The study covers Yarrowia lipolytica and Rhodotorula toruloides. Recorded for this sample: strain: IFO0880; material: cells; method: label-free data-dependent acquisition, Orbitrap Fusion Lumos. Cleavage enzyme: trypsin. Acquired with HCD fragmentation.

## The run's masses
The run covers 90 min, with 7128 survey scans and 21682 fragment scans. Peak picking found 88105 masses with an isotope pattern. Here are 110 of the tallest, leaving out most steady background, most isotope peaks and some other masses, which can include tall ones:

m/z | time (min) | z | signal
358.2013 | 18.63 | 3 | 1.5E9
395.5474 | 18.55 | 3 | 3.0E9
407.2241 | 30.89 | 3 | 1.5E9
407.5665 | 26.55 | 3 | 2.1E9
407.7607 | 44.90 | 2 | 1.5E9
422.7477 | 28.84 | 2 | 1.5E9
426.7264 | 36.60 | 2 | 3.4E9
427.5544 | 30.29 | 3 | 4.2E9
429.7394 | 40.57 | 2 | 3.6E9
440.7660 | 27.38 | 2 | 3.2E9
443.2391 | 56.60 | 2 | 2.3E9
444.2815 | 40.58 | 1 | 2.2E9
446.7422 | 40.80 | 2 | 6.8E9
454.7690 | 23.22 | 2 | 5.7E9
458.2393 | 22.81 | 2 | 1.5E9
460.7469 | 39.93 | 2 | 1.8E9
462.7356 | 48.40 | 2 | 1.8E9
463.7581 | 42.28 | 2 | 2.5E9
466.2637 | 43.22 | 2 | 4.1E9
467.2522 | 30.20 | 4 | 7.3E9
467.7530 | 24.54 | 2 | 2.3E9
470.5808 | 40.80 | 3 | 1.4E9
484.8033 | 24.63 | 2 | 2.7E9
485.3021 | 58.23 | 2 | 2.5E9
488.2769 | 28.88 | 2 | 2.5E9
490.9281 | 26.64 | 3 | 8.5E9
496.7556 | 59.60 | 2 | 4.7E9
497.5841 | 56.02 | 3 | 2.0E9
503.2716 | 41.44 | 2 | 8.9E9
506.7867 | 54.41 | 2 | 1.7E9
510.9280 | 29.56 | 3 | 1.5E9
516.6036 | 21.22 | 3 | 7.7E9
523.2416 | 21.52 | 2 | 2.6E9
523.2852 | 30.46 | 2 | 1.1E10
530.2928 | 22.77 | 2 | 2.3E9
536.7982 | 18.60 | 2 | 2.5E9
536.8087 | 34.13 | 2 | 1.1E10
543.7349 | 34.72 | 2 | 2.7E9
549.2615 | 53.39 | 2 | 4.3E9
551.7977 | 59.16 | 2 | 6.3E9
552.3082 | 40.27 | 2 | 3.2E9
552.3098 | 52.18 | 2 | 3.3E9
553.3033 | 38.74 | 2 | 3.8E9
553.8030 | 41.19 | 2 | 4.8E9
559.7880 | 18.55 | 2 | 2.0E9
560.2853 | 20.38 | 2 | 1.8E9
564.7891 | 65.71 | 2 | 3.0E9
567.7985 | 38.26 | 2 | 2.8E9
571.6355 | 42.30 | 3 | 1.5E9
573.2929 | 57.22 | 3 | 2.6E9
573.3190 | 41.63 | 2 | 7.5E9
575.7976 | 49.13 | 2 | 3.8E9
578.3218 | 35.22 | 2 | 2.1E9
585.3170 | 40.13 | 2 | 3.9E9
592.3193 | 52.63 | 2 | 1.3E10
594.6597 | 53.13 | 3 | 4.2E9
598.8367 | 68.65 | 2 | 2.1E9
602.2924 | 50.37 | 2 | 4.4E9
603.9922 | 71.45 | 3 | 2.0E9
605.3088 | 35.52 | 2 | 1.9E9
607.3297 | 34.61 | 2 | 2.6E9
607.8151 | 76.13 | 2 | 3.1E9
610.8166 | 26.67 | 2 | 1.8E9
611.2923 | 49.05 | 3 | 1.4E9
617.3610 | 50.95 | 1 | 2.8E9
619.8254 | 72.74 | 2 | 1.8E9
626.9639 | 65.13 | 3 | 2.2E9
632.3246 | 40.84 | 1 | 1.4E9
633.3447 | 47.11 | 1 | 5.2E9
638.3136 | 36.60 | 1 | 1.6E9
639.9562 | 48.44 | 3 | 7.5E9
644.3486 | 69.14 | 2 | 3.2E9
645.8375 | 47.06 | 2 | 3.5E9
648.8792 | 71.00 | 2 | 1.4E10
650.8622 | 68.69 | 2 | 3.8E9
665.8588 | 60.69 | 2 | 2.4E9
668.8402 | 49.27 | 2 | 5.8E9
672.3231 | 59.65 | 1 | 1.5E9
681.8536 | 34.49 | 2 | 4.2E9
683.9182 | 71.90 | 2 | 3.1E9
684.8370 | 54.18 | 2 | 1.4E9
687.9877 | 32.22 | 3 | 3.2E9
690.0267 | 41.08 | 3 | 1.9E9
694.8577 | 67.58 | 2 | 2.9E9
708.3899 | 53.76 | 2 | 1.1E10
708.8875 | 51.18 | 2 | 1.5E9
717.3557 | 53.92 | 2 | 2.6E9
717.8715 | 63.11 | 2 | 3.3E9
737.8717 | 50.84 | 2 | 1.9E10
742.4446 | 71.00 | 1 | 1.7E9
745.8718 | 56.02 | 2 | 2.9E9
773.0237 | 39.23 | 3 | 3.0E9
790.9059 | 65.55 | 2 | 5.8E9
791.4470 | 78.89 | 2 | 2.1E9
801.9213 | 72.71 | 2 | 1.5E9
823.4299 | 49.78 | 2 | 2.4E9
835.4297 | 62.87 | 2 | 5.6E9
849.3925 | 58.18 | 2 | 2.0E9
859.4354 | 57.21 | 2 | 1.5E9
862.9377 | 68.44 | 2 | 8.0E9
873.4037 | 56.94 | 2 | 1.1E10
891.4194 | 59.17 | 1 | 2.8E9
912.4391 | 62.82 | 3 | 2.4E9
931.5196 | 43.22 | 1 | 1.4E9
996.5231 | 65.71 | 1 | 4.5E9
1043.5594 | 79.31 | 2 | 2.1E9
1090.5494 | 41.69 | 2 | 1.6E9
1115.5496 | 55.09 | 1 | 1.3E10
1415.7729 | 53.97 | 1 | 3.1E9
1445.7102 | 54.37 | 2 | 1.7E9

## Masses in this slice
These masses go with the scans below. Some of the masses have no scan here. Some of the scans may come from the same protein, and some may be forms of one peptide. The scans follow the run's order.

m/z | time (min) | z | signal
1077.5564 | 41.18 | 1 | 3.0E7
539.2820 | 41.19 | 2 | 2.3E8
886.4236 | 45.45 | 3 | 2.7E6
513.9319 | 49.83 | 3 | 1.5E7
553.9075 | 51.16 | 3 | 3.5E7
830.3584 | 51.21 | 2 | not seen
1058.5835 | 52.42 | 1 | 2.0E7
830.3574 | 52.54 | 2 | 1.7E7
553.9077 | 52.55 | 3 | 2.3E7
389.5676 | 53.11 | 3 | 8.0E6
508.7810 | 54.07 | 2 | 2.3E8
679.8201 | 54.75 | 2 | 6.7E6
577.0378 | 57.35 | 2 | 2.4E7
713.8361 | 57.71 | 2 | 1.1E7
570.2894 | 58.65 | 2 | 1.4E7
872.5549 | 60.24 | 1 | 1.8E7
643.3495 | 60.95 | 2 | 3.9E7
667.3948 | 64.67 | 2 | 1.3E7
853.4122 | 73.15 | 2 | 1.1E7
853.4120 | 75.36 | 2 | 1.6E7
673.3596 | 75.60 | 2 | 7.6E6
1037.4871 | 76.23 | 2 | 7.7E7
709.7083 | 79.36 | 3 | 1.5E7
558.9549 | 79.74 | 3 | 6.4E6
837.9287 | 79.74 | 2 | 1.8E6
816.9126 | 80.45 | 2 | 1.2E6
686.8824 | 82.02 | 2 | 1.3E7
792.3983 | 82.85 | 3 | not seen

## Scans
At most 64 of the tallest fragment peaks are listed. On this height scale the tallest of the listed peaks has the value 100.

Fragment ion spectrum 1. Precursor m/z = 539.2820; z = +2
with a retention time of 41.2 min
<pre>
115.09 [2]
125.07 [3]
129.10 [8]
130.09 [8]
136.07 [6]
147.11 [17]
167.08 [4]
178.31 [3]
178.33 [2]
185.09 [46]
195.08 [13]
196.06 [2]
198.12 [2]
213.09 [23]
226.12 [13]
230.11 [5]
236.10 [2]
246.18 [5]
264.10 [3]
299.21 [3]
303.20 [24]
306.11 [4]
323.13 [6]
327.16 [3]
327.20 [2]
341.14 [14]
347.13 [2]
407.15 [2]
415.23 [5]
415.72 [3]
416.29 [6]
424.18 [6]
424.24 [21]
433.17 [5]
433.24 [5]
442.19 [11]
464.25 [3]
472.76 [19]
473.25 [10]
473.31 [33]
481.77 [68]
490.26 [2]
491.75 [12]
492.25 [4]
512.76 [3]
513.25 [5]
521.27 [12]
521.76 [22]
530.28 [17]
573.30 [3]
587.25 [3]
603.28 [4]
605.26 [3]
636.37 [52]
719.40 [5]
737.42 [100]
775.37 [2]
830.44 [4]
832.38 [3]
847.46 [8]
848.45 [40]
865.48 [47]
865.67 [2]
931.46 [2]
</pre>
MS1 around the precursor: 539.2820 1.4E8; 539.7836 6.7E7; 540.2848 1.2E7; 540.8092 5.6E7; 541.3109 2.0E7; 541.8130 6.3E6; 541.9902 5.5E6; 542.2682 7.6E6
Matched peaks:
- 147.11: y1+ +K
- 246.18: y2+ +V
- 303.20: y3+ +G
- 416.29: y4+ +L
- 473.31: y5+ +G
- 636.37: y6+ +Y
- 737.42: y7+ +T
- 865.48: y8+ +Q
- 433.24: y8++
- 481.77: y9++ +P
- 213.09: b2+ +DP
- 341.14: b3+ +Q
- 442.19: b4+ +T
- 605.26: b5+ +Y
- 775.37: b7+ +GL
- 832.38: b8+ +G
- 931.46: b9+ +V
- 129.10: y1-H2O+
- 130.09: y1-NH3+
- 719.40: y7-H2O+
- 847.46: y8-H2O+
- 848.45: y8-NH3+
- 424.24: y8-H2O++
- 472.76: y9-H2O++
- 473.25: y9-NH3++
- 195.08: b2-H2O+
- 323.13: b3-H2O+
- 424.18: b4-H2O+
- 587.25: b5-H2O+
- 185.09: a2+
- 530.28: prec-H2O++
- 198.12: internal PQ-CO
- 226.12: internal PQ
- 230.11: internal QT
- 327.16: internal PQT
- 327.20: internal GLGV
- 136.07: imm(Y)
Leading candidate: DPQTYGLGVK - very strong, 99%
Protein: electron-transferring-flavoprotein dehydrogenase (FGENESH: predicted gene_12.135, A0A0K3CKC2)

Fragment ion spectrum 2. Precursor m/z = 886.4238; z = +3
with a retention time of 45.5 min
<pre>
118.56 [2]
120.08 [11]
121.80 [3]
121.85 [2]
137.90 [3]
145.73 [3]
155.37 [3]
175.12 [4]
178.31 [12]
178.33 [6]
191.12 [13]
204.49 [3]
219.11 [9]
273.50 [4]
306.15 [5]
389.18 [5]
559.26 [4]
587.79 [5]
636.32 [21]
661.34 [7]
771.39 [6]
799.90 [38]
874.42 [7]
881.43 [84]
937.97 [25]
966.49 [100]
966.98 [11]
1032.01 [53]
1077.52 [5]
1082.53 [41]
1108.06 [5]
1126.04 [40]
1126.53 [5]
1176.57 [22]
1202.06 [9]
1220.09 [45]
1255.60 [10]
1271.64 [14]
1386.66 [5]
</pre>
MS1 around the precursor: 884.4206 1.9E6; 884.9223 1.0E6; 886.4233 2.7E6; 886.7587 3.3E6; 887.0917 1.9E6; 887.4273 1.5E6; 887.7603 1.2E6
Matched peaks:
- 175.12: y1+ +R
- 1077.52: y11+
- 587.79: y12++ +P
- 1271.64: y13+ +P
- 636.32: y13++
- 771.39: y16++ +GGR
- 799.90: y17++ +G
- 881.43: y18++ +Y
- 937.97: y19++ +I
- 966.49: y20++ +G
- 1032.01: y21++ +M
- 1082.53: y22++ +T
- 1126.04: y23++ +S
- 1176.57: y24++ +T
- 1220.09: y25++ +S
- 1255.60: y26++ +A
- 219.11: b2+ +FA
- 306.15: b3+ +S
- 1386.66: b14+
- 389.18: b4-H2O+
- 874.42: b18-NH3++
- 191.12: a2+
- 120.08: imm(F)
Leading candidate: FASTSTMGIYGGGRPPPSPSTSSTASR - very strong, 99%
Protein: Cell wall surface anchor family protein (FGENESH: predicted gene_12.136, A0A0K3CNQ7)

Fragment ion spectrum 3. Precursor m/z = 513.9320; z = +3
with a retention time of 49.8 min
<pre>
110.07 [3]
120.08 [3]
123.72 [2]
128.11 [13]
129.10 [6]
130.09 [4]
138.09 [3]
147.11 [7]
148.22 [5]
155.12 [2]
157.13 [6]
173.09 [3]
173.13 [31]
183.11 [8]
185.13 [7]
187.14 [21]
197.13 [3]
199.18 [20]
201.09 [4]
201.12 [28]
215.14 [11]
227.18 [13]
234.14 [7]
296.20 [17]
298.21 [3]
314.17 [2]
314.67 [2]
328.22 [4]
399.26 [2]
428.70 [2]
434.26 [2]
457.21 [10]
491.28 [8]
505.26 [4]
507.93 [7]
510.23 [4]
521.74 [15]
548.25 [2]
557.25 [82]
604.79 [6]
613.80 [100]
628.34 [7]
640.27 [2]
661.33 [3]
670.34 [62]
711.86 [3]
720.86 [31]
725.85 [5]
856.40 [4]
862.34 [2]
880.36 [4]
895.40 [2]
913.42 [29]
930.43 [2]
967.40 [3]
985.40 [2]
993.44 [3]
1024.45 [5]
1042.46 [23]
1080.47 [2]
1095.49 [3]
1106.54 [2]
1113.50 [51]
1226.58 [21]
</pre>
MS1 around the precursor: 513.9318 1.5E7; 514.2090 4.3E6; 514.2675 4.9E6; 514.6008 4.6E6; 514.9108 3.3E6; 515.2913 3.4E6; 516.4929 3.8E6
Matched peaks:
- 147.11: y1+ +K
- 234.14: y2+ +S
- 434.26: y4+ +SL
- 491.28: y5+ +G
- 628.34: y6+ +H
- 314.67: y6++
- 856.40: y7+ +C(nem)
- 428.70: y7++
- 913.42: y8+ +G
- 457.21: y8++
- 1042.46: y9+ +E
- 521.74: y9++
- 1113.50: y10+ +A
- 557.25: y10++
- 1226.58: y11+ +L
- 613.80: y11++
- 670.34: y12++ +I
- 720.86: y13++ +T
- 201.12: b2+ +VT
- 1106.54: b10+
- 129.10: y1-H2O+
- 130.09: y1-NH3+
- 1024.45: y9-H2O+
- 1095.49: y10-H2O+
- 548.25: y10-H2O++
- 604.79: y11-H2O++
- 661.33: y12-H2O++
- 711.86: y13-H2O++
- 183.11: b2-H2O+
- 296.20: b3-H2O+
- 173.13: a2+
- 507.93: prec-H2O+++
- 157.13: internal LA-CO
- 173.09: internal AE-CO
- 185.13: internal LA
- 187.14: internal TI-CO
- 197.13: internal TI-H2O
- 199.18: internal IL-CO
- 201.09: internal AE
- 215.14: internal TI
- 227.18: internal IL
- 298.21: internal ILA
- 314.17: internal LAE
- 328.22: internal TIL
- 399.26: internal TILA
- 110.07: imm(H)
Leading candidate: VTILAEGC(nem)HGSLSK - very strong, 99%
Protein: electron-transferring-flavoprotein dehydrogenase (FGENESH: predicted gene_12.135, A0A0K3CKC2)

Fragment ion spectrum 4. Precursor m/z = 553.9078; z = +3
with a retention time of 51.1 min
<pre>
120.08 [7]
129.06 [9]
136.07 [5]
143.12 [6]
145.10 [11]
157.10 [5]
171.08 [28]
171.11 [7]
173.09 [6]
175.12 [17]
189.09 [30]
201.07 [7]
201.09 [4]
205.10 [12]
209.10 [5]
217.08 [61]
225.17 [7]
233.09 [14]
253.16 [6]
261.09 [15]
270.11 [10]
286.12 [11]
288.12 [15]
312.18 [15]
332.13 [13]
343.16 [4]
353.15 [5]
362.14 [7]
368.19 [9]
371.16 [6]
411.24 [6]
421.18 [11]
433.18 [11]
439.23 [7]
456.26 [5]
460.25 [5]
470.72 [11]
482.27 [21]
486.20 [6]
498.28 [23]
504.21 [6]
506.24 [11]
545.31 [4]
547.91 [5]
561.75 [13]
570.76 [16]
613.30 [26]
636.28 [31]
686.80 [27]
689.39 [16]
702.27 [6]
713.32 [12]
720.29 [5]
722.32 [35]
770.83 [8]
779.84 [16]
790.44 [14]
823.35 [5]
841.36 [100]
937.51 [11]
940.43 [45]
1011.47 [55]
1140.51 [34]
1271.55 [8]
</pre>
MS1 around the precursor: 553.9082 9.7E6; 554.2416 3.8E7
Matched peaks:
- 175.12: y1+ +R
- 312.18: y2+ +H
- 411.24: y3+ +V
- 498.28: y4+ +S
- 613.30: y5+ +D
- 841.36: y6+ +C(nem)
- 421.18: y6++
- 940.43: y7+ +V
- 470.72: y7++
- 1011.47: y8+ +A
- 506.24: y8++
- 1140.51: y9+ +E
- 570.76: y9++
- 1271.55: y10+ +M
- 636.28: y10++
- 686.80: y11++ +T
- 722.32: y12++ +A
- 779.84: y13++ +D
- 217.08: b2+ +TD
- 288.12: b3+ +A
- 720.29: b7+
- 823.35: y6-H2O+
- 561.75: y9-H2O++
- 713.32: y12-H2O++
- 770.83: y13-H2O++
- 270.11: b3-H2O+
- 371.16: b4-H2O+
- 702.27: b7-H2O+
- 189.09: a2+
- 143.12: internal AV-CO
- 145.10: internal AT-CO
- 171.11: internal AV
- 173.09: internal AT
- 201.09: internal EA
- 205.10: internal TM-CO
- 233.09: internal TM
- 261.09: internal ME
- 332.13: internal MEA
- 362.14: internal TME
- 433.18: internal ATME
Leading candidate: TDATMEAVC(nem)DSVHR - very strong, 99%
Protein: Developmentally regulated GTP-binding protein 2 (Rt10032_c18g6076, A0A511KNW3)

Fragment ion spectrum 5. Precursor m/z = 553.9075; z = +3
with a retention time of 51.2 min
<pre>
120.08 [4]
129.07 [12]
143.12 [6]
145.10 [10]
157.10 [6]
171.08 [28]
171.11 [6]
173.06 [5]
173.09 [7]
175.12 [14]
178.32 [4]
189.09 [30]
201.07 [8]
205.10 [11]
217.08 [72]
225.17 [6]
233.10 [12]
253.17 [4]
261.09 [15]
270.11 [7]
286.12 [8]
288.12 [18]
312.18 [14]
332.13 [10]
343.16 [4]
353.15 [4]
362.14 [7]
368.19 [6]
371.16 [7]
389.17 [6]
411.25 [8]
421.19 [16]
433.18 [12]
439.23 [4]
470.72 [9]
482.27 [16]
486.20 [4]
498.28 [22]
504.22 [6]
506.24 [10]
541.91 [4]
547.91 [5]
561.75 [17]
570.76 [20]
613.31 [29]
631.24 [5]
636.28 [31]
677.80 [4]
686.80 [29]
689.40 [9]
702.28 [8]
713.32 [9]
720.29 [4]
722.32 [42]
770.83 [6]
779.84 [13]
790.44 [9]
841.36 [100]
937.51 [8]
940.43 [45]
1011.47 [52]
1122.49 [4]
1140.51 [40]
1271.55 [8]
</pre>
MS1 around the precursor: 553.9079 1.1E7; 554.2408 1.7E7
The same precursor as scan 4 and at about the same time. Recurring here: that scan's y8++, y9+, y9++, y10+, y10++, y11++, y12++ and y13++.
Matched peaks:
- 175.12: y1+ +R
- 312.18: y2+ +H
- 411.25: y3+ +V
- 498.28: y4+ +S
- 613.31: y5+ +D
- 841.36: y6+ +C(nem)
- 421.19: y6++
- 940.43: y7+ +V
- 470.72: y7++
- 1011.47: y8+ +A
- 506.24: y8++
- 1140.51: y9+ +E
- 570.76: y9++
- 1271.55: y10+ +M
- 636.28: y10++
- 686.80: y11++ +T
- 722.32: y12++ +A
- 779.84: y13++ +D
- 217.08: b2+ +TD
- 288.12: b3+ +A
- 389.17: b4+ +T
- 720.29: b7+ +MEA
- 1122.49: y9-H2O+
- 561.75: y9-H2O++
- 677.80: y11-H2O++
- 713.32: y12-H2O++
- 770.83: y13-H2O++
- 270.11: b3-H2O+
- 371.16: b4-H2O+
- 631.24: b6-H2O+
- 702.28: b7-H2O+
- 189.09: a2+
- 547.91: prec-H2O+++
- 143.12: internal AV-CO
- 145.10: internal AT-CO
- 171.11: internal AV
- 173.09: internal AT
- 205.10: internal TM-CO
- 233.10: internal TM
- 261.09: internal ME
- 332.13: internal MEA
- 362.14: internal TME
- 433.18: internal ATME
Leading candidate: TDATMEAVC(nem)DSVHR - very strong, 99%
Protein: Developmentally regulated GTP-binding protein 2 (Rt10032_c18g6076, A0A511KNW3)

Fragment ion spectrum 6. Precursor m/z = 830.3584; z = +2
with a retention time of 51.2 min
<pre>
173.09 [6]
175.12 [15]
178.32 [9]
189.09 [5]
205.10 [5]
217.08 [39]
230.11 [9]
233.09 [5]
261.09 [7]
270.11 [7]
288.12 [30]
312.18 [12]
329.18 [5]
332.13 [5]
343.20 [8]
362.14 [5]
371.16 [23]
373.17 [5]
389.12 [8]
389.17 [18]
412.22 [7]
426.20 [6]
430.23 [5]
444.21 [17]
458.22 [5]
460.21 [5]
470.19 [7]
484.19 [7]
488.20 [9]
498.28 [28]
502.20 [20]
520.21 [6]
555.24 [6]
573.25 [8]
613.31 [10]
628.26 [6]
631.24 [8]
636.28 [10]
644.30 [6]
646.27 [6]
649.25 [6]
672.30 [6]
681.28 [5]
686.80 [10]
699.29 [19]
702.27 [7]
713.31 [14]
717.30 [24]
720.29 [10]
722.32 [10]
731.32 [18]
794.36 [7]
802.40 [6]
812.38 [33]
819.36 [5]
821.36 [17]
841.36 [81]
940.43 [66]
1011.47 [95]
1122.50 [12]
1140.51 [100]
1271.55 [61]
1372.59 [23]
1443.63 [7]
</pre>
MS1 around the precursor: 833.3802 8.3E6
The same neutral mass as scan 4, in a different charge state and at about the same time. Shared peaks include scan 4's y6+, y7+, y8+, y9+, y10+, y10++, y11++ and y12++.
Matched peaks:
- 175.12: y1+ +R
- 312.18: y2+ +H
- 498.28: y4+ +SV
- 613.31: y5+ +D
- 841.36: y6+ +C(nem)
- 940.43: y7+ +V
- 1011.47: y8+ +A
- 1140.51: y9+ +E
- 1271.55: y10+ +M
- 636.28: y10++
- 1372.59: y11+ +T
- 686.80: y11++
- 1443.63: y12+ +A
- 722.32: y12++
- 217.08: b2+ +TD
- 288.12: b3+ +A
- 389.17: b4+ +T
- 520.21: b5+ +M
- 649.25: b6+ +E
- 720.29: b7+ +A
- 819.36: b8+ +V
- 1122.50: y9-H2O+
- 713.31: y12-H2O++
- 270.11: b3-H2O+
- 371.16: b4-H2O+
- 631.24: b6-H2O+
- 702.27: b7-H2O+
- 189.09: a2+
- 821.36: prec-H2O++
- 173.09: internal AT
- 205.10: internal TM-CO
- 233.09: internal TM
- 261.09: internal ME
- 332.13: internal MEA
- 362.14: internal TME
Leading candidate: TDATMEAVC(nem)DSVHR - very strong, 99%
Protein: Developmentally regulated GTP-binding protein 2 (Rt10032_c18g6076, A0A511KNW3)

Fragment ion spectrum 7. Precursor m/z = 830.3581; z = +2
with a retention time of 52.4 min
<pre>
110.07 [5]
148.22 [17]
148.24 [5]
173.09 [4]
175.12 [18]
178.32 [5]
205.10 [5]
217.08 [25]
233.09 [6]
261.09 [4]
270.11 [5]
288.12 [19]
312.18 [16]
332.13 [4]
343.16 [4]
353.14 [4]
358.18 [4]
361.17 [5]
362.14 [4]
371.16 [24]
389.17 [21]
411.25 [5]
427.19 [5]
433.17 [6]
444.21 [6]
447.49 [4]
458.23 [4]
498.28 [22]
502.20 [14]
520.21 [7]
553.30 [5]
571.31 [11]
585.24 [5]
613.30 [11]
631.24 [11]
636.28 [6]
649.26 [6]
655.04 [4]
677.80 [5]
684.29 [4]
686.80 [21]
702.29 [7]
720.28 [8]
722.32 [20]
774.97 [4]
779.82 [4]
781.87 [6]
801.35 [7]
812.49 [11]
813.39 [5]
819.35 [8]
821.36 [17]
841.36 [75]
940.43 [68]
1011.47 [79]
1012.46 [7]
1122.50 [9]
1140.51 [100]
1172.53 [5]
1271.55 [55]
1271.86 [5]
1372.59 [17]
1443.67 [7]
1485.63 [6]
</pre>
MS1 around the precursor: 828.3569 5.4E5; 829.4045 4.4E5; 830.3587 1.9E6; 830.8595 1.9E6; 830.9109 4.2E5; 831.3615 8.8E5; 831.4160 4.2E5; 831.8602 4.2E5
The same neutral mass as scan 4, in a different charge state. The peaks in common include scan 4's y6+, y7+, y8+, y9+, y10+, y10++, y11++ and y12++.
Matched peaks:
- 175.12: y1+ +R
- 312.18: y2+ +H
- 411.25: y3+ +V
- 498.28: y4+ +S
- 613.30: y5+ +D
- 841.36: y6+ +C(nem)
- 940.43: y7+ +V
- 1011.47: y8+ +A
- 1140.51: y9+ +E
- 1271.55: y10+ +M
- 636.28: y10++
- 1372.59: y11+ +T
- 686.80: y11++
- 722.32: y12++ +A
- 217.08: b2+ +TD
- 288.12: b3+ +A
- 389.17: b4+ +T
- 520.21: b5+ +M
- 649.26: b6+ +E
- 720.28: b7+ +A
- 819.35: b8+ +V
- 1122.50: y9-H2O+
- 677.80: y11-H2O++
- 270.11: b3-H2O+
- 371.16: b4-H2O+
- 502.20: b5-H2O+
- 631.24: b6-H2O+
- 702.29: b7-H2O+
- 801.35: b8-H2O+
- 361.17: a4+
- 821.36: prec-H2O++
- 173.09: internal AT
- 205.10: internal TM-CO
- 233.09: internal TM
- 261.09: internal ME
- 332.13: internal MEA
- 362.14: internal TME
- 433.17: internal ATME
- 110.07: imm(H)
Leading candidate: TDATMEAVC(nem)DSVHR - very strong, 99%
Protein: Developmentally regulated GTP-binding protein 2 (Rt10032_c18g6076, A0A511KNW3)

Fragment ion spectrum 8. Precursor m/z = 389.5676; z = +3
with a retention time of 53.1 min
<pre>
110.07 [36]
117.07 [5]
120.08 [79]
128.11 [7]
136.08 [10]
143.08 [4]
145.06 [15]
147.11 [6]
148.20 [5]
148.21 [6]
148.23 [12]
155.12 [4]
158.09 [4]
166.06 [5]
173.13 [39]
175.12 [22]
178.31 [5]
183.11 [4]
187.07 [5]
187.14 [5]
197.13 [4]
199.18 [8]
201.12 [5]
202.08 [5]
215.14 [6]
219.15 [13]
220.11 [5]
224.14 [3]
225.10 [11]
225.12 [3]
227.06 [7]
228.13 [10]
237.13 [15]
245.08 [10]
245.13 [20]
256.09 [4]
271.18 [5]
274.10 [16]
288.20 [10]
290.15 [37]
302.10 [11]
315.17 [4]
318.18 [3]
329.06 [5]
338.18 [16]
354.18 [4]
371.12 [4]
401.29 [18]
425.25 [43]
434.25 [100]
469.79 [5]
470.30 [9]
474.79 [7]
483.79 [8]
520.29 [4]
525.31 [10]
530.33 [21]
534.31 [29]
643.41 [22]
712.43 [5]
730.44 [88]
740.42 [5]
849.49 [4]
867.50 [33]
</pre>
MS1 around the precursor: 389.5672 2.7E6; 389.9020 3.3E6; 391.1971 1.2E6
Matched peaks:
- 175.12: y1+ +R
- 288.20: y2+ +L
- 401.29: y3+ +L
- 530.33: y4+ +E
- 643.41: y5+ +L
- 730.44: y6+ +S
- 867.50: y7+ +H
- 434.25: y7++
- 483.79: y8++ +V
- 534.31: y9++ +T
- 201.12: b2+ +VT
- 158.09: y1-NH3+
- 271.18: y2-NH3+
- 712.43: y6-H2O+
- 849.49: y7-H2O+
- 425.25: y7-H2O++
- 474.79: y8-H2O++
- 525.31: y9-H2O++
- 183.11: b2-H2O+
- 173.13: a2+
- 225.10: internal HS
- 237.13: internal VH
- 338.18: internal TVH
- 110.07: imm(H)
Leading candidate: VTVHSLELLR - very strong, 99%
Protein: tRNA pseudouridine(55) synthase (RHTO0S_02e04676g, A0A061APH0)

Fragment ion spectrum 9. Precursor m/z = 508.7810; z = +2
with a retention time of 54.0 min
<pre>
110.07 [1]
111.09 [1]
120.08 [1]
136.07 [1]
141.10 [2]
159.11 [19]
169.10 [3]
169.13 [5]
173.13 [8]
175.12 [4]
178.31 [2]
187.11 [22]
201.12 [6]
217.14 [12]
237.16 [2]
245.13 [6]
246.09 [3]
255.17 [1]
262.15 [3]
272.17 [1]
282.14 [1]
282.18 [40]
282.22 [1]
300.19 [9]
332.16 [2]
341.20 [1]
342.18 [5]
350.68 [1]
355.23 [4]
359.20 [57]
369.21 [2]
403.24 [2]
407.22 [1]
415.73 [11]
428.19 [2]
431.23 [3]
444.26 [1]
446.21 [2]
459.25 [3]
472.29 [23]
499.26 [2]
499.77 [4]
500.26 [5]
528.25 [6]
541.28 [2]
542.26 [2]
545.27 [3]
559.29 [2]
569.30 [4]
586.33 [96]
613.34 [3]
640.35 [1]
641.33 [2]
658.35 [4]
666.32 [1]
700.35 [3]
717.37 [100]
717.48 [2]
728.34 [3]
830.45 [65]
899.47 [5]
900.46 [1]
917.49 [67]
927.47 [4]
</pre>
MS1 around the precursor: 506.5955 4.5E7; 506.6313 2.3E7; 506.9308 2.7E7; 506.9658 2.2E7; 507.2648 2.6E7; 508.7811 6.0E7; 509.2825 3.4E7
Matched peaks:
- 175.12: y1+ +R
- 262.15: y2+ +S
- 359.20: y3+ +P
- 472.29: y4+ +L
- 586.33: y5+ +N
- 717.37: y6+ +M
- 830.45: y7+ +L
- 415.73: y7++
- 917.49: y8+ +S
- 459.25: y8++
- 187.11: b2+ +VS
- 300.19: b3+ +L
- 431.23: b4+ +M
- 545.27: b5+ +N
- 658.35: b6+ +L
- 342.18: y3-NH3+
- 569.30: y5-NH3+
- 700.35: y6-NH3+
- 350.68: y6-NH3++
- 407.22: y7-NH3++
- 899.47: y8-H2O+
- 900.46: y8-NH3+
- 169.10: b2-H2O+
- 282.18: b3-H2O+
- 528.25: b5-NH3+
- 640.35: b6-H2O+
- 641.33: b6-NH3+
- 159.11: a2+
- 403.24: a4+
- 499.77: prec-H2O++
- 173.13: internal SL-CO
- 201.12: internal SL
- 217.14: internal LM-CO
- 245.13: internal LM
- 246.09: internal MN
- 332.16: internal SLM
- 446.21: internal SLMN
Leading candidate: VSLMNLPSR - very strong, 99%
Protein: Eukaryotic translation initiation factor 3 subunit B (PRT1, A0A0K3CEB3)

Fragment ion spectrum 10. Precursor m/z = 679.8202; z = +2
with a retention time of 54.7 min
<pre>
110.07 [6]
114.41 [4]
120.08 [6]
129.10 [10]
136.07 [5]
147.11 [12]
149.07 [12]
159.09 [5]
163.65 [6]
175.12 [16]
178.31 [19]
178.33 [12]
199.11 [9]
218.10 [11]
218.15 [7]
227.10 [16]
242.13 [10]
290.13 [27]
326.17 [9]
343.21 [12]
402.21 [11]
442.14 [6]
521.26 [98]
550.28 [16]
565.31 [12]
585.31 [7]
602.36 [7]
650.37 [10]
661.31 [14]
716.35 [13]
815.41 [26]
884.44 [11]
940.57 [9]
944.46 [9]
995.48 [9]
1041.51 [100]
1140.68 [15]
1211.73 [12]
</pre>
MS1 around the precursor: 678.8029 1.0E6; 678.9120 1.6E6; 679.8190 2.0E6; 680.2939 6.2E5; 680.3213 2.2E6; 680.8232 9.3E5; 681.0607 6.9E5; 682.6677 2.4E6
Matched peaks:
- 175.12: y1+ +R
- 343.21: y3+ +PA
- 585.31: y5+ +NQ
- 716.35: y6+ +M
- 815.41: y7+ +V
- 944.46: y8+ +E
- 1041.51: y9+ +P
- 521.26: y9++
- 290.13: a2+
- 199.11: internal PE-CO
- 227.10: internal PE
- 326.17: internal PEV
- 159.09: imm(W)
Leading candidate: WMPEVMNQPAR - very strong, 99%
Protein: Eukaryotic translation initiation factor 3 subunit B (PRT1, A0A0K3CEB3)

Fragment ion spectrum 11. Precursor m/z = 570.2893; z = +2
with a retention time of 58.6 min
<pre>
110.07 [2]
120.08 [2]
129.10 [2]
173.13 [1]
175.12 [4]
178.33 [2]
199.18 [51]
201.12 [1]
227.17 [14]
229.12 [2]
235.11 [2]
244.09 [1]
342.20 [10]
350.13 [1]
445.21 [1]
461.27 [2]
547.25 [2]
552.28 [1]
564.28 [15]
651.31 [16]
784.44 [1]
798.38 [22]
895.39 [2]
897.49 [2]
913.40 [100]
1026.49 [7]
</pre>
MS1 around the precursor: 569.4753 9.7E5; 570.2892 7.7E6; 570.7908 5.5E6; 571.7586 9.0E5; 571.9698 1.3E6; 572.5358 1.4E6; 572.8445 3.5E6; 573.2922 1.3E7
Matched peaks:
- 175.12: y1+ +R
- 564.28: y4+ +PYE
- 651.31: y5+ +S
- 798.38: y6+ +F
- 913.40: y7+ +D
- 1026.49: y8+ +I
- 227.17: b2+ +LI
- 342.20: b3+ +D
- 547.25: y4-NH3+
- 895.39: y7-H2O+
- 199.18: a2+
- 201.12: internal ID-CO
- 229.12: internal ID
- 235.11: internal FS
- 350.13: internal DFS
- 120.08: imm(F)
Leading candidate: LIDFSPYER - very strong, 99%
Protein: Eukaryotic translation initiation factor 3 subunit B (PRT1, A0A0K3CEB3)

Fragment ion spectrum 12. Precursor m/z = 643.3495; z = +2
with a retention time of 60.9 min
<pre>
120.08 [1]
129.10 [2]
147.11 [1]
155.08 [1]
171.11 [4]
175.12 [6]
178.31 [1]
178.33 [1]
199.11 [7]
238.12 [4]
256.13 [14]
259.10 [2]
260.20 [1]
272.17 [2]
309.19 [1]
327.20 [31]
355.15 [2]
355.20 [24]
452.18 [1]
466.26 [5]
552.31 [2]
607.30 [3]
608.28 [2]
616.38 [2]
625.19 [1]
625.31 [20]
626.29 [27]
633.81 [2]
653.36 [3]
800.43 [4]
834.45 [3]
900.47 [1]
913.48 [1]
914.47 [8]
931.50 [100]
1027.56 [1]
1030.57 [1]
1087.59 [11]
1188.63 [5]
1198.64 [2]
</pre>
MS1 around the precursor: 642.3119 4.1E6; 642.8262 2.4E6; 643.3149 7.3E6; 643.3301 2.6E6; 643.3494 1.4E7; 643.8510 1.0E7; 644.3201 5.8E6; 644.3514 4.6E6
Matched peaks:
- 175.12: y1+ +R
- 616.38: y5+
- 834.45: y7+ +SM
- 931.50: y8+ +P
- 466.26: y8++
- 1030.57: y9+ +V
- 1087.59: y10+ +G
- 1188.63: y11+ +T
- 199.11: b2+ +PT
- 256.13: b3+ +G
- 355.20: b4+ +V
- 913.48: y8-H2O+
- 914.47: y8-NH3+
- 238.12: b3-H2O+
- 171.11: a2+
- 327.20: a4+
Leading candidate: PTGVPSMTLLNR - very strong, 99%
Protein: tRNA pseudouridine(55) synthase (RHTO0S_02e04676g, A0A061APH0)

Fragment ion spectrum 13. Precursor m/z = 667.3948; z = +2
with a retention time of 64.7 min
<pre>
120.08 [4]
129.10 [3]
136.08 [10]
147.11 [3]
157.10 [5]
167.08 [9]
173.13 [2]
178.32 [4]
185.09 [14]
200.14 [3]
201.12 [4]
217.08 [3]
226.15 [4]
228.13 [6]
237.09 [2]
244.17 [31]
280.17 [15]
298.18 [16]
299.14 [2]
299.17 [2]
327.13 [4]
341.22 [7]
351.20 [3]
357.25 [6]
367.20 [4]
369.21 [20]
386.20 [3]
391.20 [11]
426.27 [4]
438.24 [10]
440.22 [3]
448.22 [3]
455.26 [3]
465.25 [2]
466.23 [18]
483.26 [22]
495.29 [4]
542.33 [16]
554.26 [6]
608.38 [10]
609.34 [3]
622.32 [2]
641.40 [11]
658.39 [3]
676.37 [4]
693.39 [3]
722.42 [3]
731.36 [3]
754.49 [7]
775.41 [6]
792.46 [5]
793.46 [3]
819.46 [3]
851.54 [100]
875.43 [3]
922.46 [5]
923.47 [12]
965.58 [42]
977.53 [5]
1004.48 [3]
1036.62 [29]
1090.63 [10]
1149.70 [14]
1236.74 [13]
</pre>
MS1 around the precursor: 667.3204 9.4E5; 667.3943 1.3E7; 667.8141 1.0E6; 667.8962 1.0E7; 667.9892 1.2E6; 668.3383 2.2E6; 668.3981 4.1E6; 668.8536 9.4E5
Matched peaks:
- 147.11: y1+ +K
- 244.17: y2+ +P
- 357.25: y3+ +L
- 542.33: y5+ +GQ
- 641.40: y6+ +V
- 754.49: y7+ +I
- 851.54: y8+ +P
- 426.27: y8++
- 965.58: y9+ +N
- 1036.62: y10+ +A
- 1149.70: y11+ +L
- 1236.74: y12+ +S
- 185.09: b2+ +PS
- 298.18: b3+ +L
- 369.21: b4+ +A
- 483.26: b5+ +N
- 693.39: b7+ +PI
- 792.46: b8+ +V
- 1090.63: b11+ +GQL
- 129.10: y1-H2O+
- 226.15: y2-H2O+
- 167.08: b2-H2O+
- 280.17: b3-H2O+
- 351.20: b4-H2O+
- 465.25: b5-H2O+
- 466.23: b5-NH3+
- 676.37: b7-NH3+
- 157.10: a2+
- 341.22: a4+
- 455.26: a5+
- 658.39: prec-H2O++
- 173.13: internal SL-CO
- 201.12: internal SL
- 299.17: internal LAN
- 386.20: internal SLAN
- 495.29: internal PIVGQ
- 608.38: internal PIVGQL
Leading candidate: PSLANPIVGQLPK - very strong, 99%
Protein: Eukaryotic translation initiation factor 3 subunit B (PRT1, A0A0K3CEB3)

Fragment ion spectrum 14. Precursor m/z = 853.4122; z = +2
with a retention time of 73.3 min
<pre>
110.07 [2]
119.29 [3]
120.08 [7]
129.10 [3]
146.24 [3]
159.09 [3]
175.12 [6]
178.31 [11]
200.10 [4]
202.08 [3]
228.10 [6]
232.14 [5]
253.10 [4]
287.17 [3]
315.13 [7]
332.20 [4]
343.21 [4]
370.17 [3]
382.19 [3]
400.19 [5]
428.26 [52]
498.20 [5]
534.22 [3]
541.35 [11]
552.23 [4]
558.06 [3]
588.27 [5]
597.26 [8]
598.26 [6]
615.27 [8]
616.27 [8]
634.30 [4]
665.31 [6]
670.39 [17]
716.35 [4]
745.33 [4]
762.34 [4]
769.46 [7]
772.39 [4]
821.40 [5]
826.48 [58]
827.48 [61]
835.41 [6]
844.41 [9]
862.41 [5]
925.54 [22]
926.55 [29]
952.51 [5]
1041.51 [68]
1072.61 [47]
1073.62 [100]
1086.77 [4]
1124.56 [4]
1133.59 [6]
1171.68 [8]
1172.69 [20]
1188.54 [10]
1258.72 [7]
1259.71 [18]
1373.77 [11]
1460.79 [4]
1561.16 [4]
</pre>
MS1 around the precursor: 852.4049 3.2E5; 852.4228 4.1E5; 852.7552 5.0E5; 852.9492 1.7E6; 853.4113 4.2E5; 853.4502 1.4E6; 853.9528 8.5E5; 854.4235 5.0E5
Compared with scan 10, the neutral mass is about 347.18 Da heavier. The peaks in common include that scan's y1+, y3+, y6+ and y9+.
Matched peaks:
- 175.12: y1+ +R
- 343.21: y3+ +PA
- 716.35: y6+ +MNQ
- 1041.51: y9+ +PEV
- 1188.54: y10+ +M(ox)
- 332.20: b3+ +IAF
- 665.31: b5+ +WM(ox)
- 844.41: prec-H2O++
- 120.08: imm(F)
- 159.09: imm(W)
Leading candidate: IAFWM(ox)PEVMNQPAR - strong, 90%
Protein: Eukaryotic translation initiation factor 3 subunit B (PRT1, A0A0K3CEB3)

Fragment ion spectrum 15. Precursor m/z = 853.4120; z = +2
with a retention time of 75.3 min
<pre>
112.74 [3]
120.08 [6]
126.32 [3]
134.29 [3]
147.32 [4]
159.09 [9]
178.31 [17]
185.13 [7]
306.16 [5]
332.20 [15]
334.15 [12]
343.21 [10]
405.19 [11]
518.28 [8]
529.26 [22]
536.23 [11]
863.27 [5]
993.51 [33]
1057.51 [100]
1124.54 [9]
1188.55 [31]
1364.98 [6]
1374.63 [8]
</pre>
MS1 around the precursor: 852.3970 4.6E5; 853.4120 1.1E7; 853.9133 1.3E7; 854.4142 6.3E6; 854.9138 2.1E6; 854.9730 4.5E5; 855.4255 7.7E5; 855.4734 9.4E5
The same precursor as scan 14, but 2 min later. A modification may sit on another residue here, which would move the fragments between the two sites. Recurring here: scan 14's b3+, y3+ and y10+.
Matched peaks:
- 343.21: y3+ +PAR
- 1057.51: y9+
- 529.26: y9++
- 1188.55: y10+ +M
- 1374.63: y11+ +W
- 185.13: b2+ +IA
- 332.20: b3+ +F
- 518.28: b4+ +W
- 993.51: y9-CH4SO+
- 1124.54: y10-CH4SO+
- 306.16: internal FW-CO
- 334.15: internal FW
- 405.19: internal AFW
- 536.23: internal AFWM
- 120.08: imm(F)
- 159.09: imm(W)
Leading candidate: IAFWMPEVM(ox)NQPAR - strong, 90%
Protein: Eukaryotic translation initiation factor 3 subunit B (PRT1, A0A0K3CEB3)

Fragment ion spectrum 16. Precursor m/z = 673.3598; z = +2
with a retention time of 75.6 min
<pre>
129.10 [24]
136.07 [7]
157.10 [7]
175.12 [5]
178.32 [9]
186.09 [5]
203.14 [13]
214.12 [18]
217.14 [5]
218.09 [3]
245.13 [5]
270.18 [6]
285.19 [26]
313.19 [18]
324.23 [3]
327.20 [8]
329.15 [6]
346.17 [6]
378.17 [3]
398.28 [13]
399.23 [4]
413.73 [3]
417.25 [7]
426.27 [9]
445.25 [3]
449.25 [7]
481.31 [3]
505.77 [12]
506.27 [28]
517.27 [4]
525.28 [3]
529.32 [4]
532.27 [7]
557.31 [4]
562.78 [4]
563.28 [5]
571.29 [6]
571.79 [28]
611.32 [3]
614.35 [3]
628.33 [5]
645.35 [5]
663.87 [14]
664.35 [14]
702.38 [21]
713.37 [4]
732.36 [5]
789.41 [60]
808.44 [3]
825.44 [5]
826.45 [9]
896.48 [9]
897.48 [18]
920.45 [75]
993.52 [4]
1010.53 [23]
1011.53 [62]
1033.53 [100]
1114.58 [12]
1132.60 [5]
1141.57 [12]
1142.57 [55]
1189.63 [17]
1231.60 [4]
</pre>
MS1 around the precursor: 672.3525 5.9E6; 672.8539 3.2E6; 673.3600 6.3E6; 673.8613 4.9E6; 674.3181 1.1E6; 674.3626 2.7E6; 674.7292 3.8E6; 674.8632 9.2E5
Matched peaks:
- 175.12: y1+ +R
- 417.25: y3+ +LE
- 532.27: y4+ +D
- 645.35: y5+ +L
- 702.38: y6+ +G
- 789.41: y7+ +S
- 920.45: y8+ +M
- 1033.53: y9+ +L
- 517.27: y9++
- 1132.60: y10+ +V
- 1189.63: y11+ +G
- 157.10: b2+ +GV
- 214.12: b3+ +G
- 313.19: b4+ +V
- 426.27: b5+ +L
- 557.31: b6+ +M
- 399.23: y3-H2O+
- 628.33: y5-NH3+
- 1114.58: y10-H2O+
- 129.10: a2+
- 285.19: a4+
- 398.28: a5+
- 529.32: a6+
- 664.35: prec-H2O++
- 217.14: internal LM-CO
- 245.13: internal LM
- 270.18: internal GVL
Leading candidate: GVGVLMSGLDLER - very strong, 99%
Protein: Isovaleryl-CoA dehydrogenase (Rt10032_c10g4326, A0A511KIX6)

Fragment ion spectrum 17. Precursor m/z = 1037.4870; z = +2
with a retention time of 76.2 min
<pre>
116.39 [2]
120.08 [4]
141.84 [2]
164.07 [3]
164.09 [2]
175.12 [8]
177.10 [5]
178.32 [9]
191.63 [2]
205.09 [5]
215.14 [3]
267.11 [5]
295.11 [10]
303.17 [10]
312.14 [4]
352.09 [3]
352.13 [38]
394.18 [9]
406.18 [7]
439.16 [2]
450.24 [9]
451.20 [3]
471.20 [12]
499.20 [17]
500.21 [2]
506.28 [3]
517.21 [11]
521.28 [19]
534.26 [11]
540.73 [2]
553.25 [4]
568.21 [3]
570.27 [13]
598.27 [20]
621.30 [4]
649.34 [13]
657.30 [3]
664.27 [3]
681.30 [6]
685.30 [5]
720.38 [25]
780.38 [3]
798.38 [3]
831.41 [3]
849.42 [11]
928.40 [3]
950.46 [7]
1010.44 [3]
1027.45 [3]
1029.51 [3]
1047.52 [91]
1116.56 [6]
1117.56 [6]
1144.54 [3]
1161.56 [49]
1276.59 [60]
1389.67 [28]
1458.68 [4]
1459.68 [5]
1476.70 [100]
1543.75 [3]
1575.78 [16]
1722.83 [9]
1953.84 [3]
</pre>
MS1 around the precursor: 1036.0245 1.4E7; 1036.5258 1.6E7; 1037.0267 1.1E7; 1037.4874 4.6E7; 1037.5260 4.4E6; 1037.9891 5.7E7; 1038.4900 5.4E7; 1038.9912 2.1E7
Matched peaks:
- 175.12: y1+ +R
- 303.17: y2+ +Q
- 450.24: y3+ +F
- 521.28: y4+ +A
- 649.34: y5+ +Q
- 720.38: y6+ +A
- 849.42: y7+ +E
- 950.46: y8+ +T
- 1047.52: y9+ +P
- 1161.56: y10+ +N
- 1276.59: y11+ +D
- 1389.67: y12+ +L
- 1476.70: y13+ +S
- 1575.78: y14+ +V
- 1722.83: y15+ +F
- 205.09: b2+ +GF
- 352.13: b3+ +M(ox)
- 499.20: b4+ +F
- 598.27: b5+ +V
- 685.30: b6+ +S
- 798.38: b7+ +L
- 1027.45: b9+ +DN
- 831.41: y7-H2O+
- 1029.51: y9-H2O+
- 1144.54: y10-NH3+
- 1458.68: y13-H2O+
- 1459.68: y13-NH3+
- 534.26: b5-CH4SO+
- 621.30: b6-CH4SO+
- 780.38: b7-H2O+
- 177.10: a2+
- 471.20: a4+
- 570.27: a5+
- 657.30: a6+
- 267.11: internal FM(ox)-CO
- 295.11: internal FM(ox)
- 394.18: internal M(ox)FV
- 120.08: imm(F)
Leading candidate: GFM(ox)FVSLDNPTEAQAFQR - very strong, 99%
Protein: Eukaryotic translation initiation factor 3 subunit B (PRT1, A0A0K3CEB3)

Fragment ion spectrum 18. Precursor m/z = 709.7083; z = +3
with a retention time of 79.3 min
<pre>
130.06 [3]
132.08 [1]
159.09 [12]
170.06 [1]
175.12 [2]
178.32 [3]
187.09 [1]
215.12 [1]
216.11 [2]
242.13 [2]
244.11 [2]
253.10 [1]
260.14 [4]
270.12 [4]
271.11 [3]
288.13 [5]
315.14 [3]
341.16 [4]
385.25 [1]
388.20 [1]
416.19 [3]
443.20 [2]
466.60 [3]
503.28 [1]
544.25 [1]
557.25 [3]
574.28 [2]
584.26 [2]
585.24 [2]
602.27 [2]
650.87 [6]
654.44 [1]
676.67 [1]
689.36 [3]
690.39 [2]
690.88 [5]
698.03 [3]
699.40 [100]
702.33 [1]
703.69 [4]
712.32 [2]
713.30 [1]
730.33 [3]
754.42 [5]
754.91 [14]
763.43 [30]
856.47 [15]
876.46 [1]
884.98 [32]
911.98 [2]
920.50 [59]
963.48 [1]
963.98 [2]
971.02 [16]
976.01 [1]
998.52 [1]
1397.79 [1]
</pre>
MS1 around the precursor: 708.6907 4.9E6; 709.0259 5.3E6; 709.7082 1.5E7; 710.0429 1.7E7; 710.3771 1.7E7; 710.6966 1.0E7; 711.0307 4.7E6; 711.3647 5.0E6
Matched peaks:
- 175.12: y1+ +R
- 385.25: y3+ +PL
- 654.44: y5+ +LR
- 650.87: y11++
- 1397.79: y12+ +P
- 699.40: y12++
- 763.43: y13++ +Q
- 856.47: y14++ +W
- 884.98: y15++ +G
- 920.50: y16++ +A
- 971.02: y17++ +T
- 288.13: b2+ +WT
- 416.19: b4+ +AG
- 602.27: b5+ +W
- 730.33: b6+ +Q
- 690.39: y12-H2O++
- 690.88: y12-NH3++
- 754.42: y13-H2O++
- 754.91: y13-NH3++
- 876.46: y15-NH3++
- 911.98: y16-NH3++
- 270.12: b2-H2O+
- 341.16: b3-H2O+
- 584.26: b5-H2O+
- 712.32: b6-H2O+
- 713.30: b6-NH3+
- 260.14: a2+
- 388.20: a4+
- 574.28: a5+
- 702.33: a6+
- 216.11: internal GW-CO
- 244.11: internal GW
- 315.14: internal WQ
- 443.20: internal AGWQ
- 159.09: imm(W)
Leading candidate: WTAGWQPPVFSSELRPLR - very strong, 99%
Protein: Dynactin subunit 4 (RHTO0S_13e00518g, A0A061BFQ2)

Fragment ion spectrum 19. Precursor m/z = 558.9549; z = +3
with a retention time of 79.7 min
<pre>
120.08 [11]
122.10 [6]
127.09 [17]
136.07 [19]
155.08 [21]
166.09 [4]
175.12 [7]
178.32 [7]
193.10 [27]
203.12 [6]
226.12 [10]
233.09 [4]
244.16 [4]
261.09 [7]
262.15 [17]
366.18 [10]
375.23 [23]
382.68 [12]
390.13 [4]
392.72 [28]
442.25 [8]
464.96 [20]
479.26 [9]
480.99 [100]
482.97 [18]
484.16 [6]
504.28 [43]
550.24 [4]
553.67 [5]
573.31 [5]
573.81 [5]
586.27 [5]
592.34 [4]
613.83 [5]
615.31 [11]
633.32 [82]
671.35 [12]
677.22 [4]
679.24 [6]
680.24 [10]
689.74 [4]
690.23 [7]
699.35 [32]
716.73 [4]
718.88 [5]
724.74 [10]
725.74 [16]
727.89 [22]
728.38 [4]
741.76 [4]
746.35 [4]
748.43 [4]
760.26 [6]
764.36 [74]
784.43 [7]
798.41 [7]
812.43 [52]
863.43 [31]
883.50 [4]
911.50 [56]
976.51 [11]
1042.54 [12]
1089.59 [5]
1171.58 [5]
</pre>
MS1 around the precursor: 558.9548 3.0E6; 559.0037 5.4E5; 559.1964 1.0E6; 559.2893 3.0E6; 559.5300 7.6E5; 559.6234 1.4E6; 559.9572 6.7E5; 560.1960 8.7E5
Matched peaks:
- 175.12: y1+ +R
- 262.15: y2+ +S
- 375.23: y3+ +I
- 504.28: y4+ +E
- 633.32: y5+ +E
- 764.36: y6+ +M
- 382.68: y6++
- 863.43: y7+ +V
- 976.51: y8+ +I
- 1089.59: y9+ +L
- 613.83: y10++ +H
- 671.35: y11++ +D
- 727.89: y12++ +L
- 586.27: b5+
- 699.35: b6+ +L
- 812.43: b7+ +I
- 911.50: b8+ +V
- 1042.54: b9+ +M
- 1171.58: b10+ +E
- 615.31: y5-H2O+
- 746.35: y6-H2O+
- 718.88: y12-H2O++
- 193.10: a2+
- 233.09: internal ME-CO
- 261.09: internal ME
- 366.18: internal LDH
- 390.13: internal MEE
- 479.26: internal LDHL
- 136.07: imm(Y)
Leading candidate: GYLDHLIVMEEISR - very strong, 99%
Protein: Isovaleryl-CoA dehydrogenase (Rt10032_c10g4326, A0A511KIX6)

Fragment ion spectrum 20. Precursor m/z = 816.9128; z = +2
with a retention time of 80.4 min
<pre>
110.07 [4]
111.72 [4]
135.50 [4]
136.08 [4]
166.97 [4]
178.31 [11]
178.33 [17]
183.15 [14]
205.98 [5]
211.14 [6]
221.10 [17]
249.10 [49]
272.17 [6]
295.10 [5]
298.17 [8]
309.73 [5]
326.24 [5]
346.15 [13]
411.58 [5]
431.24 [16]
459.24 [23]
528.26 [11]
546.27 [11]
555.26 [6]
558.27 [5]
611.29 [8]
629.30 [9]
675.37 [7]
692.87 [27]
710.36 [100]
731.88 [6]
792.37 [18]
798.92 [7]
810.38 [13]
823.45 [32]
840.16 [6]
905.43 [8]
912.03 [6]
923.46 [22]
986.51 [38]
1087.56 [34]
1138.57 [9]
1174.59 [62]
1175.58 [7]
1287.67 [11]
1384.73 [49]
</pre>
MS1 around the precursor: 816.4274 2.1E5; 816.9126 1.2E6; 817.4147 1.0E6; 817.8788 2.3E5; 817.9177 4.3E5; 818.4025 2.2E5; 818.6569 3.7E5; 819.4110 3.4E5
Matched peaks:
- 272.17: y2+ +PR
- 710.36: y5+ +PLC(nem)
- 823.45: y6+ +I
- 986.51: y7+ +Y
- 1087.56: y8+ +T
- 1174.59: y9+ +S
- 1287.67: y10+ +L
- 1384.73: y11+ +P
- 692.87: y11++
- 249.10: b2+ +(pyro)-QH
- 346.15: b3+ +P
- 459.24: b4+ +L
- 546.27: b5+ +S
- 810.38: b7+ +TY
- 923.46: b8+ +I
- 528.26: b5-H2O+
- 629.30: b6-H2O+
- 792.37: b7-H2O+
- 221.10: a2+
- 431.24: a4+
- 183.15: internal PL-CO
- 211.14: internal PL
- 298.17: internal PLS
- 675.37: internal PLSTYI
- 110.07: imm(H)
- 136.08: imm(Y)
Leading candidate: (pyro)-QHPLSTYIPLC(nem)PR - very strong, 99%
Protein: Succinate dehydrogenase assembly factor 3 (FGENESH: predicted gene_15.130, A0A0K3CPS8)

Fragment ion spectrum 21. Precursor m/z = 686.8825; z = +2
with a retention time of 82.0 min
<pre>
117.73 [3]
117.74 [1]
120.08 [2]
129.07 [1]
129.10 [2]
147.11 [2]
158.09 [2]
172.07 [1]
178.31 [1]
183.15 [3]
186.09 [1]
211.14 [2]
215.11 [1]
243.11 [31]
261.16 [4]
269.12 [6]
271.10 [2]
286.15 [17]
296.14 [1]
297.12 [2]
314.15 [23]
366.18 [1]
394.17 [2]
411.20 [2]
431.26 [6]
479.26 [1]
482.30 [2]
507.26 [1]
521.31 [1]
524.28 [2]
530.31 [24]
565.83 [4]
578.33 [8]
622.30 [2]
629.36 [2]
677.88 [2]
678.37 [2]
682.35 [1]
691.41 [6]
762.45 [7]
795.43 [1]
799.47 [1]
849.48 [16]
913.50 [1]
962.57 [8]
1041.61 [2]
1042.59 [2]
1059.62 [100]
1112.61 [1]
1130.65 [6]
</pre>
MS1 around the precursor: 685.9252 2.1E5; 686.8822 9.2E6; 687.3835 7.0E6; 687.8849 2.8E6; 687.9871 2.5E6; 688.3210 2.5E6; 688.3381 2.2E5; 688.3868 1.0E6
Matched peaks:
- 147.11: y1+ +K
- 261.16: y2+ +N
- 431.26: y4+ +GL
- 578.33: y5+ +F
- 691.41: y6+ +L
- 762.45: y7+ +A
- 849.48: y8+ +S
- 962.57: y9+ +L
- 1059.62: y10+ +P
- 530.31: y10++
- 1130.65: y11+ +A
- 565.83: y11++
- 129.07: b2+ +AG
- 243.11: b3+ +N
- 314.15: b4+ +A
- 411.20: b5+ +P
- 524.28: b6+ +L
- 682.35: b8+ +SA
- 795.43: b9+ +L
- 1112.61: b12+ +FGL
- 129.10: y1-H2O+
- 1041.61: y10-H2O+
- 1042.59: y10-NH3+
- 521.31: y10-H2O++
- 296.14: b4-H2O+
- 297.12: b4-NH3+
- 394.17: b5-NH3+
- 507.26: b6-NH3+
- 215.11: a3+
- 286.15: a4+
- 677.88: prec-H2O++
- 678.37: prec-NH3++
- 158.09: internal NA-CO
- 172.07: internal GN
- 183.15: internal PL-CO
- 186.09: internal NA
- 211.14: internal PL
- 482.30: internal PLSAL
- 629.36: internal PLSALF
- 120.08: imm(F)
Leading candidate: AGNAPLSALFGLNK - very strong, 99%
Protein: tRNA pseudouridine(55) synthase (RHTO0S_02e04676g, A0A061APH0)

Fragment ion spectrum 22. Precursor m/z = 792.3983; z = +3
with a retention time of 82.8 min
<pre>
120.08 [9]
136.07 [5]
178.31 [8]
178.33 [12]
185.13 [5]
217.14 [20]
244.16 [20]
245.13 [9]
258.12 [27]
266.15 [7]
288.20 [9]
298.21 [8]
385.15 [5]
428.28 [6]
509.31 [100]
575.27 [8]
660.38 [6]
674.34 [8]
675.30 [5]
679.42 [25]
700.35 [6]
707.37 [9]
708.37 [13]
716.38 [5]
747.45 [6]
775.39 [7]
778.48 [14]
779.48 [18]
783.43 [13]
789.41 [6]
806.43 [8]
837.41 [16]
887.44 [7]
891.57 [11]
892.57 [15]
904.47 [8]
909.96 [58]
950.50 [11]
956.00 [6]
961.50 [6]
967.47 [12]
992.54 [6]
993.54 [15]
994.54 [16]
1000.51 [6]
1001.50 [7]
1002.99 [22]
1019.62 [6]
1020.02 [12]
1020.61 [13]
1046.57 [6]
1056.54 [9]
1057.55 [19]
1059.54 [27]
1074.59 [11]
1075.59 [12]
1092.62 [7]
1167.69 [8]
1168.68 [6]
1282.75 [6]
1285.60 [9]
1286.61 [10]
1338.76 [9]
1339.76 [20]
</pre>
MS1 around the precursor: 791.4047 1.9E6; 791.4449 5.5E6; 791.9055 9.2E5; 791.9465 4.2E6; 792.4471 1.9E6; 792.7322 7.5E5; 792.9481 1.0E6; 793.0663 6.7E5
Matched peaks:
- 288.20: y2+ +LR
- 575.27: y5+ +GDD
- 674.34: y6+ +V
- 837.41: y7+ +Y
- 950.50: y8+ +L
- 909.96: y16++
- 967.47: y17++ +D
- 1002.99: y18++ +A
- 1059.54: y19++ +L
- 258.12: b2+ +AW
- 136.07: imm(Y)
Leading candidate: AWLADPAGRDQMILYVGDDLR - strong, 90%
Protein: Eukaryotic translation initiation factor 3 subunit B (PRT1, A0A0K3CEB3)
Probable second peptide in the scan: MLGNFQLVGIPPAPK [z=2] - y2+ 244.16, b2+ 245.13, y5+ 509.31, y7+ 679.42, y8+ 778.48, y9+ 891.57, y10+ 1019.62

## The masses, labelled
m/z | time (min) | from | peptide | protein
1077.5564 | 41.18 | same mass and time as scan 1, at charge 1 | DPQTYGLGVK | electron-transferring-flavoprotein dehydrogenase (A0A0K3CKC2)
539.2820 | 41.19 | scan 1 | DPQTYGLGVK | electron-transferring-flavoprotein dehydrogenase (A0A0K3CKC2)
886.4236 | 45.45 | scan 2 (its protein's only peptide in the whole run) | FASTSTMGIYGGGRPPPSPSTSSTASR | Cell wall surface anchor family protein (A0A0K3CNQ7) (rests on one peptide)
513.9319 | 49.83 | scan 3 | VTILAEGC(nem)HGSLSK | electron-transferring-flavoprotein dehydrogenase (A0A0K3CKC2)
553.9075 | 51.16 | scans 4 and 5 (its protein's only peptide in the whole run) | TDATMEAVC(nem)DSVHR | Developmentally regulated GTP-binding protein 2 (A0A511KNW3) (rests on one peptide)
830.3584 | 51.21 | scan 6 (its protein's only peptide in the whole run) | TDATMEAVC(nem)DSVHR | Developmentally regulated GTP-binding protein 2 (A0A511KNW3) (rests on one peptide)
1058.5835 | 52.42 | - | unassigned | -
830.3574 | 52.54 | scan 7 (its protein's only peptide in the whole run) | TDATMEAVC(nem)DSVHR | Developmentally regulated GTP-binding protein 2 (A0A511KNW3) (rests on one peptide)
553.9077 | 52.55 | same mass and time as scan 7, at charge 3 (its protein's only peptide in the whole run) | TDATMEAVC(nem)DSVHR | Developmentally regulated GTP-binding protein 2 (A0A511KNW3) (rests on one peptide)
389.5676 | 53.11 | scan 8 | VTVHSLELLR | tRNA pseudouridine(55) synthase (A0A061APH0)
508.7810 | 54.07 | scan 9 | VSLMNLPSR | PRT1
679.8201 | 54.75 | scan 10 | WMPEVMNQPAR | PRT1
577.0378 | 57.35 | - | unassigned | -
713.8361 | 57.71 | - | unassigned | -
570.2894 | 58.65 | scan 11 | LIDFSPYER | PRT1
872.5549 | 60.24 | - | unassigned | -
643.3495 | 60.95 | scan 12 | PTGVPSMTLLNR | tRNA pseudouridine(55) synthase (A0A061APH0)
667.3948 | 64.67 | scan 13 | PSLANPIVGQLPK | PRT1
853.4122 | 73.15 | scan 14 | IAFWM(ox)PEVMNQPAR | PRT1
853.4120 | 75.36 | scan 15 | IAFWMPEVM(ox)NQPAR | PRT1
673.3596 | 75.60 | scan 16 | GVGVLMSGLDLER | Isovaleryl-CoA dehydrogenase (A0A511KIX6)
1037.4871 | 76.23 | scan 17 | GFM(ox)FVSLDNPTEAQAFQR | PRT1
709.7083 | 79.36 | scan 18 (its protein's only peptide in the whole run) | WTAGWQPPVFSSELRPLR | Dynactin subunit 4 (A0A061BFQ2) (rests on one peptide)
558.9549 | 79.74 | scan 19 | GYLDHLIVMEEISR | Isovaleryl-CoA dehydrogenase (A0A511KIX6)
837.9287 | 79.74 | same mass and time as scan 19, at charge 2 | GYLDHLIVMEEISR | Isovaleryl-CoA dehydrogenase (A0A511KIX6)
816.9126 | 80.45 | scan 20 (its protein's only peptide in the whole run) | (pyro)-QHPLSTYIPLC(nem)PR | Succinate dehydrogenase assembly factor 3 (A0A0K3CPS8) (rests on one peptide)
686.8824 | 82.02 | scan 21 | AGNAPLSALFGLNK | tRNA pseudouridine(55) synthase (A0A061APH0)
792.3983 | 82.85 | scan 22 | AWLADPAGRDQMILYVGDDLR | PRT1

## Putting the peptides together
- Scans 1 and 3: 2 peptides of electron-transferring-flavoprotein dehydrogenase (FGENESH: predicted gene_12.135, A0A0K3CKC2). These scans cover residues 312-325 and 338-347 of its 1648 residues.
- Scans 8, 12 and 21: 3 peptides of tRNA pseudouridine(55) synthase (RHTO0S_02e04676g, A0A061APH0). These scans cover residues 4-29 and 187-196 of its 403 residues.
- Scans 9, 10, 11, 13, 14, 15, 17 and 22: 7 peptides of Eukaryotic translation initiation factor 3 subunit B (PRT1, A0A0K3CEB3). These scans cover residues 81-98, 145-165, 227-235, 374-396 and 480-492 of its 1033 residues.
- Scans 16 and 19: 2 peptides of Isovaleryl-CoA dehydrogenase (Rt10032_c10g4326, A0A511KIX6). These scans cover residues 110-123 and 280-292 of its 436 residues.